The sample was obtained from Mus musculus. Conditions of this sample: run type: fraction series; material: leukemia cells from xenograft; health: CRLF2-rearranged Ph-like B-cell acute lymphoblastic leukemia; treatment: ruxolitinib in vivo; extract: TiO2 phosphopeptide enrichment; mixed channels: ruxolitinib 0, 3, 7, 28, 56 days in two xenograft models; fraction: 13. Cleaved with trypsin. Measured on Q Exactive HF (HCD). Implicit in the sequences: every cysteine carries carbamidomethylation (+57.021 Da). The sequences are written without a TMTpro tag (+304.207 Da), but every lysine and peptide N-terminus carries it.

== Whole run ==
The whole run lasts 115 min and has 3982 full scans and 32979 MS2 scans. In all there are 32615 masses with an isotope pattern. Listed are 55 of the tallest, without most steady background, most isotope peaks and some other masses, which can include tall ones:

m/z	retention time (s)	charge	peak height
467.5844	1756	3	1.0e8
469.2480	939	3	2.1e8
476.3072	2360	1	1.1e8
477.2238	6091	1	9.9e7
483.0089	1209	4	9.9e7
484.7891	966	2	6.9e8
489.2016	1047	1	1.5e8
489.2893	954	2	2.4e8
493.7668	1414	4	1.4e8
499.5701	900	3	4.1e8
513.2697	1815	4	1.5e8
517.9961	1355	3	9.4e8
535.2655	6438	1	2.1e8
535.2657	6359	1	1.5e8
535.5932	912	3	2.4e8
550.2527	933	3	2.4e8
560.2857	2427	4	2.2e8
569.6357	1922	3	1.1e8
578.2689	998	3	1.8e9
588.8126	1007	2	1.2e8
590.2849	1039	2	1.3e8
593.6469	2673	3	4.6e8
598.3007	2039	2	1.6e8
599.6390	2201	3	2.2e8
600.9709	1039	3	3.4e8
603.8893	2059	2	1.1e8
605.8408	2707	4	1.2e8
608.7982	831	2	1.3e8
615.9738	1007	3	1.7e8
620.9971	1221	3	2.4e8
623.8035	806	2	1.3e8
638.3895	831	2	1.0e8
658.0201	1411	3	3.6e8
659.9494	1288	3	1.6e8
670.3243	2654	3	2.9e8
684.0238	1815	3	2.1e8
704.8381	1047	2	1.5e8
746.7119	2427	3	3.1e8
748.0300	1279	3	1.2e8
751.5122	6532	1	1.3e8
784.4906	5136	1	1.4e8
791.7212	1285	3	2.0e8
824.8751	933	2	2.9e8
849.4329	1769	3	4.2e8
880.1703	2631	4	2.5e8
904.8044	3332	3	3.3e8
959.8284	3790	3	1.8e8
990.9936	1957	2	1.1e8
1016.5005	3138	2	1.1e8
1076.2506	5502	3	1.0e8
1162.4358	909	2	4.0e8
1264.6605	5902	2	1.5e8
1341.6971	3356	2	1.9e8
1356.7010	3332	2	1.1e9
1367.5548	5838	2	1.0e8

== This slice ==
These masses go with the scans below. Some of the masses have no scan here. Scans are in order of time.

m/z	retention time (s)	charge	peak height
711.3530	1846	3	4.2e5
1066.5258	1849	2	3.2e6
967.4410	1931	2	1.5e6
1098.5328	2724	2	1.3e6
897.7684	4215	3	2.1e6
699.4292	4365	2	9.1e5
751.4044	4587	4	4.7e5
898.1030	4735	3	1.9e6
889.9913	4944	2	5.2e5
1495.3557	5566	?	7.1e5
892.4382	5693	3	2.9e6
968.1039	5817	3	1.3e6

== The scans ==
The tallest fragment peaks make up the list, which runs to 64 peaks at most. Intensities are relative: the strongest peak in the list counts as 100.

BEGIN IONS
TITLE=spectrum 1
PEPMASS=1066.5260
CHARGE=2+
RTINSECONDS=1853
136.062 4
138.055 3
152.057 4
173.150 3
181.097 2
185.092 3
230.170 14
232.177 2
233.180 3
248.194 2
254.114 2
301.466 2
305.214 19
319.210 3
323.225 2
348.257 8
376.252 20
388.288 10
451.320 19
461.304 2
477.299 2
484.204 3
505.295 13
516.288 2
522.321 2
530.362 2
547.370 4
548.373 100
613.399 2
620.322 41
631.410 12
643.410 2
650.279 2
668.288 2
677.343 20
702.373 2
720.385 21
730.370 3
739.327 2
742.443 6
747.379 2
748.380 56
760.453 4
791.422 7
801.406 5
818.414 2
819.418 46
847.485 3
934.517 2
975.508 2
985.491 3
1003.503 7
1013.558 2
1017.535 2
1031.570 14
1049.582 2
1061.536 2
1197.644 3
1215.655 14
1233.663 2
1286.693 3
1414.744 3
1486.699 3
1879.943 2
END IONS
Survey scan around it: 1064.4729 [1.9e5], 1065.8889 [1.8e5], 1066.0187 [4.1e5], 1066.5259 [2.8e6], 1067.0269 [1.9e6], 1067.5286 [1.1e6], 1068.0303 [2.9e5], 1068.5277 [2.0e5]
Identified fragments: y_1 +K = 451.32, y_2 +P = 548.37, b_1 +A = 376.25, b_2 +E = 505.30, b_3 +D = 620.32, b_4 +G = 677.34, b_5 +A = 748.38, b_6 +A = 819.42, b_8 +PS = 1003.50, y_2-H2O = 530.36, y_3-H3PO4 = 631.41, y_4-H3PO4 = 760.45, y_5-H3PO4 = 847.49, y_6-H3PO4 = 934.52, y_7-H3PO4 = 1031.57, y_7-H3PO4²⁺ = 516.29, y_9-H3PO4 = 1215.66, y_10-H3PO4 = 1286.69, y_12-H3PO4 = 1414.74, b_5-H2O = 730.37, b_6-H2O = 801.41, b_8-H2O = 985.49, b_13-H3PO4 = 1486.70, a_1 = 348.26, a_2 = 477.30, a_5 = 720.39, a_6 = 791.42, a_8 = 975.51, p-H3PO4²⁺ = 1017.54, internal PS = 185.09, tag ion = 305.21
Match: AEDGAAPSPSSET(+79.97)PK (high)

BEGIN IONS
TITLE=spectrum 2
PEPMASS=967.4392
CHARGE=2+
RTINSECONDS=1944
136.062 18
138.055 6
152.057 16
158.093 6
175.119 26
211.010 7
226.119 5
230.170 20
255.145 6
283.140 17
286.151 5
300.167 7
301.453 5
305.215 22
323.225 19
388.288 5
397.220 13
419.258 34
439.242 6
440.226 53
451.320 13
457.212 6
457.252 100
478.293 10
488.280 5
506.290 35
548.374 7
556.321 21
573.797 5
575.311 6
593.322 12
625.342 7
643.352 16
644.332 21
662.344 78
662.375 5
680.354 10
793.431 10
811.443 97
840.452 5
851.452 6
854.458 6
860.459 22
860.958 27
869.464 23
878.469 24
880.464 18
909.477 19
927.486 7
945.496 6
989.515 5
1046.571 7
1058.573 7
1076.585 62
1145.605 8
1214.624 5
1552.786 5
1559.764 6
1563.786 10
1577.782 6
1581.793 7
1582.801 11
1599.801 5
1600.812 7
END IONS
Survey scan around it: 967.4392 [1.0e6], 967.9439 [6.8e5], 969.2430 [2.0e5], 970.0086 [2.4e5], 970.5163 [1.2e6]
Identified fragments: y_1 +R = 175.12, y_4 +PGQ = 457.25, y_5 +V = 556.32, y_6 +S = 643.35, y_8 +PA = 811.44, b_1 +N = 419.26, b_2 +S = 506.29, b_3 +S = 593.32, y_1-NH3 = 158.09, y_2-NH3 = 286.15, y_4-H2O = 439.24, y_4-NH3 = 440.23, y_6-H2O = 625.34, y_8-H2O = 793.43, y_8-H2O²⁺ = 397.22, y_9-H3PO4 = 880.46, y_11-H3PO4 = 1076.59, b_2-H2O = 488.28, b_3-H2O = 575.31, b_4-H3PO4 = 662.34, a_2 = 478.29, internal PGQ = 283.14, tag ion = 305.22
Match: NSSS(+79.97)PVS(+79.97)PASVPGQR (moderate) or NSSS(+79.97)PVSPAS(+79.97)VPGQR (very low)
Same sequence; the site is what is uncertain.

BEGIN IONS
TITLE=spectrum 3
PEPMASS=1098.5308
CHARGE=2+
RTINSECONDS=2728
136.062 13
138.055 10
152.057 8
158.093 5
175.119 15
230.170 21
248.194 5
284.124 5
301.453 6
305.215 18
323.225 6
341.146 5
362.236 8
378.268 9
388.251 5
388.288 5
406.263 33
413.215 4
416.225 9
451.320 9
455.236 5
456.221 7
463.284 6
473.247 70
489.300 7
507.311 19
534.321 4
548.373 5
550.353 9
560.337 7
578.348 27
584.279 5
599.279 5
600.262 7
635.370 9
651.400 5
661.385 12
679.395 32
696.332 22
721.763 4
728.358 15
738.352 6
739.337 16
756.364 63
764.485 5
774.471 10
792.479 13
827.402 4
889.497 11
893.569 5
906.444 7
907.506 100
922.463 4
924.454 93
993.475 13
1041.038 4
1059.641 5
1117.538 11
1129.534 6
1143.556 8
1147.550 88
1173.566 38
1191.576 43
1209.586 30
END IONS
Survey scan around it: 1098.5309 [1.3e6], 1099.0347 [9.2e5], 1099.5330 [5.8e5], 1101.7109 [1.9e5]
Identified fragments: y_1 +R = 175.12, y_4 +PSG = 416.23, y_5 +G = 473.25, y_8 +PGE = 756.36, y_9 +A = 827.40, y_10 +P = 924.45, b_1 +T = 406.26, b_2 +T = 507.31, b_3 +A = 578.35, b_4 +T = 679.40, b_5 +L = 792.48, b_6 +D = 907.51, y_1-NH3 = 158.09, y_5-H2O = 455.24, y_5-NH3 = 456.22, y_6-H2O = 584.28, y_8-H2O = 738.35, y_8-NH3 = 739.34, y_10-H2O = 906.44, y_11-H3PO4 = 993.48, y_13-H3PO4 = 1191.58, b_2-H2O = 489.30, b_3-H2O = 560.34, b_4-H2O = 661.39, b_5-H2O = 774.47, b_6-H2O = 889.50, a_1 = 378.27, a_3 = 550.35, a_4 = 651.40, a_5 = 764.49, internal PGE = 284.12, internal PGEG = 341.15, tag ion = 305.22
Match: TTATLDPTS(+79.97)PAPGEGPSGR (high)

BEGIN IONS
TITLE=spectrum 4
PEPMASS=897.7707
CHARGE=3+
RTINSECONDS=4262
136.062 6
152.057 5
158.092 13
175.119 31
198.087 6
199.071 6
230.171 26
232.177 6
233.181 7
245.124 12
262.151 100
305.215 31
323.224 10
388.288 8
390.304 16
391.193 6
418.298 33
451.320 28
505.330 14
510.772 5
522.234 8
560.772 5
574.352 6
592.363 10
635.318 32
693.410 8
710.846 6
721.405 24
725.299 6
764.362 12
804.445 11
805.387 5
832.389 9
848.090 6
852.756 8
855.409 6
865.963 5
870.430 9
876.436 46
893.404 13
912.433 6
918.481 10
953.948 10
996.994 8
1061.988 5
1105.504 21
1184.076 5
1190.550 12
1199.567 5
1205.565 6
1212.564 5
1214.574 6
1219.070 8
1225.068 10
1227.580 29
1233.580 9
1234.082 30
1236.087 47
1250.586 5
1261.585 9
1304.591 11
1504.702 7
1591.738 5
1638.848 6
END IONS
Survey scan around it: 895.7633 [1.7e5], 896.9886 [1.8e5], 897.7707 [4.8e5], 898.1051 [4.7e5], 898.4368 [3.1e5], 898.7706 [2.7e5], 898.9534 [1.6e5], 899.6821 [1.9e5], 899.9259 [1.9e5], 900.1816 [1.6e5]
Identified fragments: y_1 +R = 175.12, y_2 +S = 262.15, y_3 +E = 391.19, y_4 +M = 522.23, y_5 +L = 635.32, y_6 +E = 764.36, y_7 +E = 893.40, y_9²⁺ +AR = 560.77, y_12²⁺ +VNS = 710.85, y_15²⁺ +TST = 855.41, y_16²⁺ +N = 912.43, b_1 +L = 418.30, b_2 +S = 505.33, b_3 +S = 592.36, b_4 +E = 721.41, y_1-NH3 = 158.09, y_2-NH3 = 245.12, y_10-NH3 = 1190.55, y_11-NH3 = 1304.59, y_13-NH3 = 1504.70, y_14-NH3 = 1591.74, b_3-H2O = 574.35, b_5-CH4SO = 804.45, b_6-CH4SO = 918.48, b_20-NH3²⁺ = 1250.59, a_1 = 390.30, a_4 = 693.41, p-CH4SO³⁺ = 876.44, tag ion = 305.22
Match: LSSEM(+15.99)NTSTVNSAREELMESR (very high)

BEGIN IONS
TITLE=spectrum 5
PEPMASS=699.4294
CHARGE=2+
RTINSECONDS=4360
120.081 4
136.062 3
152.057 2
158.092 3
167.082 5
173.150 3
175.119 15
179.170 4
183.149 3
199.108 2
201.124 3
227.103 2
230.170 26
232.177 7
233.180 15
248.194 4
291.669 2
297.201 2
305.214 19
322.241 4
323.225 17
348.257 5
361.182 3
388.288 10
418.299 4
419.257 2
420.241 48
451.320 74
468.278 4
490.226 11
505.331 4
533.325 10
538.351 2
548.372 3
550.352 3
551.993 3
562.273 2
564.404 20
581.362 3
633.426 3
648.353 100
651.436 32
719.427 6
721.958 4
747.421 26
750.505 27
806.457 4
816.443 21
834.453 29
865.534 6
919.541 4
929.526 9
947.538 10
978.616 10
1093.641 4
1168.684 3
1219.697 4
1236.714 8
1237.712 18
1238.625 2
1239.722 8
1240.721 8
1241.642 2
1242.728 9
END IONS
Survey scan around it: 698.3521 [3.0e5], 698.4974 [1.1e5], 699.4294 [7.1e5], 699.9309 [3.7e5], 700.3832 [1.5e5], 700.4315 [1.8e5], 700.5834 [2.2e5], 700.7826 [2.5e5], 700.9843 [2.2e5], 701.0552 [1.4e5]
Identified fragments: y_1 +K = 451.32, y_2 +I = 564.40, y_3 +S = 651.44, y_4 +V = 750.51, y_5 +D = 865.53, y_6 +L = 978.62, b_1 +D = 420.24, b_2 +L = 533.33, b_3 +D = 648.35, b_4 +V = 747.42, b_5 +S = 834.45, b_6 +I = 947.54, y_3-H2O = 633.43, b_5-H2O = 816.44, b_6-H2O = 929.53, a_2 = 505.33, a_4 = 719.43, a_5 = 806.46, a_6 = 919.54, internal SI = 201.12, tag ion = 305.21
Match: DLDVSIK (very high)

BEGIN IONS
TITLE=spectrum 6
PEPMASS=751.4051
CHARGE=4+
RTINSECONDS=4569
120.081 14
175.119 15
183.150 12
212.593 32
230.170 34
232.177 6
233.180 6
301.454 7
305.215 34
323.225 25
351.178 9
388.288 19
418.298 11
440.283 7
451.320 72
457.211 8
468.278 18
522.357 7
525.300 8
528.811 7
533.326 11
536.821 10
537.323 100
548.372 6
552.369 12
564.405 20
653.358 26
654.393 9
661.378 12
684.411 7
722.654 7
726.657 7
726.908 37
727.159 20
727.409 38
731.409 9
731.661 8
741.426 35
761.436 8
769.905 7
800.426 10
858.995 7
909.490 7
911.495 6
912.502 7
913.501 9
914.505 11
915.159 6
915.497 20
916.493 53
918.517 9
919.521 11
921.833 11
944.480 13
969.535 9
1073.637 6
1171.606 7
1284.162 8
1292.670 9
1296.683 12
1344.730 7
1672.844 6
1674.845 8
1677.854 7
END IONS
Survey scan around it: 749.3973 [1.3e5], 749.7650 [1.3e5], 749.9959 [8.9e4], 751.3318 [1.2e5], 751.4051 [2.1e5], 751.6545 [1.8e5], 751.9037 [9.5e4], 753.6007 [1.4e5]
Identified fragments: y_1 +K = 451.32, y_2 +A = 522.36, y_7 = 1073.64, y_7²⁺ = 537.32, y_14²⁺ = 916.49, b_1 +Y = 468.28, b_2 +G = 525.30, b_3 +Q = 653.36, b_4 +F = 800.43, b_6 +SG = 944.48, b_8 +LN = 1171.61, b_12²⁺ = 769.91, y_7-NH3²⁺ = 528.81, a_1 = 440.28, p-H3PO4⁴⁺ = 726.91, F immonium = 120.08, tag ion = 305.22, p-H3PO4⁴⁺ isotope = 727.16, p-H3PO4⁴⁺ 2nd isotope = 727.41
Match: YGQFSGLNPGGRPIT(+79.97)PPRNSAK (high)

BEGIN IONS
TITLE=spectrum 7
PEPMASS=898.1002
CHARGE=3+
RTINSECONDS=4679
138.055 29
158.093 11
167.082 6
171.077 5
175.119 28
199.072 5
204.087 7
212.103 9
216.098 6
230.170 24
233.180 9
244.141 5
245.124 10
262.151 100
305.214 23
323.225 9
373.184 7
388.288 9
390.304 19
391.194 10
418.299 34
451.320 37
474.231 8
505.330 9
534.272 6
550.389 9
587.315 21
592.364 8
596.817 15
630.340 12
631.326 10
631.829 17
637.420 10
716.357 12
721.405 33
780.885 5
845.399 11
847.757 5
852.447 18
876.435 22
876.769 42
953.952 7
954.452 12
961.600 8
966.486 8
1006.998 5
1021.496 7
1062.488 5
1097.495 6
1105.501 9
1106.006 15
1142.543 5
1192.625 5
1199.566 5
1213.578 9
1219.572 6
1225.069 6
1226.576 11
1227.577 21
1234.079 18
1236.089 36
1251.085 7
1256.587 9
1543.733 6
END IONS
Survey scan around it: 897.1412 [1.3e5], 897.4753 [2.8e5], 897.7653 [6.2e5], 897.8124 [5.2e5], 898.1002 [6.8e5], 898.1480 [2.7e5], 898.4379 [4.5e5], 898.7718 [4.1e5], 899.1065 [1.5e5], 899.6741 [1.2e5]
Identified fragments: y_1 +R = 175.12, y_2 +S = 262.15, y_3 +E = 391.19, b_1 +L = 418.30, b_2 +S = 505.33, b_3 +S = 592.36, b_4 +E = 721.41, b_5 +M = 852.45, b_6 +N = 966.49, y_1-NH3 = 158.09, y_2-H2O = 244.14, y_2-NH3 = 245.12, y_3-H2O = 373.18, y_4-CH4SO = 474.23, y_5-CH4SO = 587.32, y_6-CH4SO = 716.36, y_7-CH4SO = 845.40, b_18-NH3²⁺ = 1142.54, a_1 = 390.30, p-CH4SO³⁺ = 876.44, tag ion = 305.21, p-CH4SO³⁺ isotope = 876.77
Match: LSSEMNTSTVNSAREELM(+15.99)ESR as its M+1 isotope (low) or LSSEMNTSTVN(+0.98)SAREELM(+15.99)ESR (very low)
The 1 Da shift has two readings: isotope or deamidation.

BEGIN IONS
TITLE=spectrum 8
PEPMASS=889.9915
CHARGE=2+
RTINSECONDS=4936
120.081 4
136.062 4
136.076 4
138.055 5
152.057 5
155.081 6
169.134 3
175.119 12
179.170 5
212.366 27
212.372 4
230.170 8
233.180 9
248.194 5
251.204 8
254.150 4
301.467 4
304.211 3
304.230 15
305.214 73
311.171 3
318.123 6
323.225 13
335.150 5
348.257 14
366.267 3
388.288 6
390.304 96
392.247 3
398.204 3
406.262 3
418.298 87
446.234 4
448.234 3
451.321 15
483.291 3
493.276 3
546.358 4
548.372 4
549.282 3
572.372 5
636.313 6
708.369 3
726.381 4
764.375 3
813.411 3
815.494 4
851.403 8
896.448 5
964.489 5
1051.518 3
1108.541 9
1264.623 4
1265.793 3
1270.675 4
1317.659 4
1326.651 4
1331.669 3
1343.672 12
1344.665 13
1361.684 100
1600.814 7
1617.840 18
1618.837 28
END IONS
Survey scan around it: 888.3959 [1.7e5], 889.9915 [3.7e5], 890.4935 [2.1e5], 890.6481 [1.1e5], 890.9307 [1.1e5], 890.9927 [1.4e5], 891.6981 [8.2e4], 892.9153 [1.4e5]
Identified fragments: y_1 +R = 175.12, y_2 +C = 335.15, y_3 +I = 448.23, y_4 +T = 549.28, y_5 +S = 636.31, y_6 +Q = 764.38, y_7 +S = 851.40, y_8 +L = 964.49, y_9 +S = 1051.52, y_10 +G = 1108.54, y_12 +GV = 1264.62, y_13 +P = 1361.68, b_1 +I = 418.30, b_3 +PG = 572.37, b_6 +VGS = 815.49, y_2-NH3 = 318.12, y_13-H2O = 1343.67, y_13-NH3 = 1344.67, a_1 = 390.30, internal PG = 155.08, internal PGV = 254.15, internal PGVG = 311.17, internal PGVGS = 398.20, tag ion = 305.21
Match: IPGVGSLSQSTICR (very high)

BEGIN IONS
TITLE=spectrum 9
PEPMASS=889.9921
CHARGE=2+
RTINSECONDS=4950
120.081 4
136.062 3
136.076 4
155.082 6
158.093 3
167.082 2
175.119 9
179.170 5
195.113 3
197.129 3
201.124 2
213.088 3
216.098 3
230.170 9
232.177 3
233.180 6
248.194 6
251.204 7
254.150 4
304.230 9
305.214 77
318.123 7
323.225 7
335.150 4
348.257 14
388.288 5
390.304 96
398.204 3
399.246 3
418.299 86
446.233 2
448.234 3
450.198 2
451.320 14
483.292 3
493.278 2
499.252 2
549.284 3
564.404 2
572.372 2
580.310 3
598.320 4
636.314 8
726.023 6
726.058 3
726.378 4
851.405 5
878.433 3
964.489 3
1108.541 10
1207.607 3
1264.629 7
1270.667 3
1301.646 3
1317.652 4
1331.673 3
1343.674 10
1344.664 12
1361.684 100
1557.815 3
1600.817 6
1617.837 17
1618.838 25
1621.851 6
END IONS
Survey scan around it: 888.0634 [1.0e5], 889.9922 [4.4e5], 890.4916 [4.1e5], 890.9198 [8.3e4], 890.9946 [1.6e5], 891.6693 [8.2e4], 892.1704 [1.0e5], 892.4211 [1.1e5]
The same precursor as scan 8 and at about the same time. Recurring here: that scan's y_3, y_4, y_5, y_7, y_8, y_10, y_12 and y_13.
Identified fragments: y_1 +R = 175.12, y_2 +C = 335.15, y_3 +I = 448.23, y_4 +T = 549.28, y_5 +S = 636.31, y_7 +SQ = 851.41, y_8 +L = 964.49, y_10 +GS = 1108.54, y_11 +V = 1207.61, y_12 +G = 1264.63, y_13 +P = 1361.68, b_1 +I = 418.30, b_3 +PG = 572.37, y_1-NH3 = 158.09, y_2-NH3 = 318.12, y_13-H2O = 1343.67, y_13-NH3 = 1344.66, a_1 = 390.30, internal PG = 155.08, internal SL = 201.12, internal SQ = 216.10, internal PGV = 254.15, internal PGVGS = 398.20, tag ion = 305.21
Match: IPGVGSLSQSTICR (very high)

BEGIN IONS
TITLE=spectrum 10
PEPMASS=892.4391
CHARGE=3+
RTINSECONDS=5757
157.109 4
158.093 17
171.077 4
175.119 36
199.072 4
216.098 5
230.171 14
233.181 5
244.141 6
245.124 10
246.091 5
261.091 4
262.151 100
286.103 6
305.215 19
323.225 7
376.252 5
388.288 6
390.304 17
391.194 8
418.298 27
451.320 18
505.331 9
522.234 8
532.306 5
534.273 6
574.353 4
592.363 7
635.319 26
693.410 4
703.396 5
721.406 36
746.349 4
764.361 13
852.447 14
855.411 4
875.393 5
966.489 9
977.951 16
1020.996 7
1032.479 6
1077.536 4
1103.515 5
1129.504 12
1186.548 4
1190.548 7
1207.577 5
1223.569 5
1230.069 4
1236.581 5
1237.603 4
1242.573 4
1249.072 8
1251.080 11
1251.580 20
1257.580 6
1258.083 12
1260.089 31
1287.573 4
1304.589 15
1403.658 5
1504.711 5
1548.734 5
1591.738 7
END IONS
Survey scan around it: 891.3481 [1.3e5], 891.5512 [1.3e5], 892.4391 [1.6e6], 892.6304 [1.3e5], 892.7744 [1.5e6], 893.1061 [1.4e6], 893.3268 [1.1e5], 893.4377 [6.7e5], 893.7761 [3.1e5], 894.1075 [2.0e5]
Compared with scan 4, this peptide measures about 15.99 Da lighter. Shared peaks include that scan's b_4, y_1, y_2, y_3, y_4, y_5, y_6 and y_15²⁺.
Identified fragments: y_1 +R = 175.12, y_2 +S = 262.15, y_3 +E = 391.19, y_4 +M = 522.23, y_5 +L = 635.32, y_6 +E = 764.36, y_10 = 1207.58, y_15²⁺ = 855.41, y_17²⁺ +MN = 977.95, y_20²⁺ +SSE = 1129.50, b_1 +L = 418.30, b_2 +S = 505.33, b_3 +S = 592.36, b_4 +E = 721.41, b_5 +M = 852.45, b_6 +N = 966.49, b_16²⁺ = 1021.00, b_17²⁺ +L = 1077.54, y_1-H2O = 157.11, y_1-NH3 = 158.09, y_2-H2O = 244.14, y_2-NH3 = 245.12, y_6-H2O = 746.35, y_7-H2O = 875.39, y_8-NH3 = 1032.48, y_9-NH3 = 1103.52, y_10-NH3 = 1190.55, y_11-NH3 = 1304.59, y_12-NH3 = 1403.66, y_13-NH3 = 1504.71, y_14-NH3 = 1591.74, b_3-H2O = 574.35, b_4-H2O = 703.40, b_9-H2O = 1237.60, b_20-NH3²⁺ = 1242.57, a_1 = 390.30, a_4 = 693.41, internal NT = 216.10, internal MN = 246.09, internal EM = 261.09, tag ion = 305.22
Match: LSSEMNTSTVNSAREELMESR (very high)

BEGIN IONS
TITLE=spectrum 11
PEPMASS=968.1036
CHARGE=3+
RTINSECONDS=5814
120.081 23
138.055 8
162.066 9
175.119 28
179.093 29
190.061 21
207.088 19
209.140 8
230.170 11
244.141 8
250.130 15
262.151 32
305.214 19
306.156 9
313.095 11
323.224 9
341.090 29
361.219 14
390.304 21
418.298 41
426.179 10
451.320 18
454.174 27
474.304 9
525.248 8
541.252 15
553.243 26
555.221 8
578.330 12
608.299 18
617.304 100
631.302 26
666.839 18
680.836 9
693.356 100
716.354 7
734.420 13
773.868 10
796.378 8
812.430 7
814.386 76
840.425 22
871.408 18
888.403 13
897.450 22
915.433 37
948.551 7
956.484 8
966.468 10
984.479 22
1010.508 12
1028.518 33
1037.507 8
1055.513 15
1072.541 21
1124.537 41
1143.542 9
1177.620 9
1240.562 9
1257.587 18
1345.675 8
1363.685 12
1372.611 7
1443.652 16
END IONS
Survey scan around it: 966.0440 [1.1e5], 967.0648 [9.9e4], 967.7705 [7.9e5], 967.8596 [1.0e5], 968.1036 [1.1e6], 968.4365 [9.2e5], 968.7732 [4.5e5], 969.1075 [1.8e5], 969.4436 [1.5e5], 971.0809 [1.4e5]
Identified fragments: y_1 +R = 175.12, y_2 +S = 262.15, y_3 +V = 361.22, y_4 +L = 474.30, y_6 +PY(+79.97) = 814.39, y_7 +T = 915.43, y_8 +I = 1028.52, y_9 +D = 1143.54, y_10 +N = 1257.59, y_11 +D = 1372.61, y_12 +A = 1443.65, b_1 +L = 418.30, b_2 +C = 578.33, b_3 +D = 693.36, b_4 +F = 840.43, b_5 +G = 897.45, b_6 +S = 984.48, b_7 +A = 1055.51, y_2-H2O = 244.14, y_6-H2O = 796.38, y_8-H2O = 1010.51, y_10-NH3 = 1240.56, b_6-H2O = 966.47, b_7-H2O = 1037.51, b_8-H3PO4 = 1124.54, b_9-H3PO4²⁺ = 631.30, b_10-H3PO4²⁺ = 680.84, b_11-H3PO4²⁺ = 716.35, b_12-H3PO4²⁺ = 773.87, b_14-H3PO4²⁺ = 888.40, a_1 = 390.30, a_4 = 812.43, a_6 = 956.48, internal PY(+79.97)-CO = 313.10, internal PY(+79.97) = 341.09, internal PY(+79.97)L = 454.17, internal PY(+79.97)LV = 553.24, internal ITPY(+79.97) = 555.22, F immonium = 120.08, tag ion = 305.21
Match: LCDFGSAS(+79.97)HVADNDITPY(+79.97)LVSR as its M+1 isotope (very high)

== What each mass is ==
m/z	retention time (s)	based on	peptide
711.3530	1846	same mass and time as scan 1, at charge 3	AEDGAAPSPSSET(+79.97)PK
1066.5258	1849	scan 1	AEDGAAPSPSSET(+79.97)PK
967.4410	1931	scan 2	NSSS(+79.97)PVS(+79.97)PASVPGQR (site uncertain)
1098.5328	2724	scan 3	TTATLDPTS(+79.97)PAPGEGPSGR
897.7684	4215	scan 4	LSSEM(+15.99)NTSTVNSAREELMESR
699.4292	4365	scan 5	DLDVSIK
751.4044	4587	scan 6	YGQFSGLNPGGRPIT(+79.97)PPRNSAK
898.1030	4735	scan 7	LSSEMNTSTVNSAREELM(+15.99)ESR as its M+1 isotope (only a guess)
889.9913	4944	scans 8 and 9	IPGVGSLSQSTICR
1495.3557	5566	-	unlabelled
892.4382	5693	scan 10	LSSEMNTSTVNSAREELMESR
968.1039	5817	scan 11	LCDFGSAS(+79.97)HVADNDITPY(+79.97)LVSR as its M+1 isotope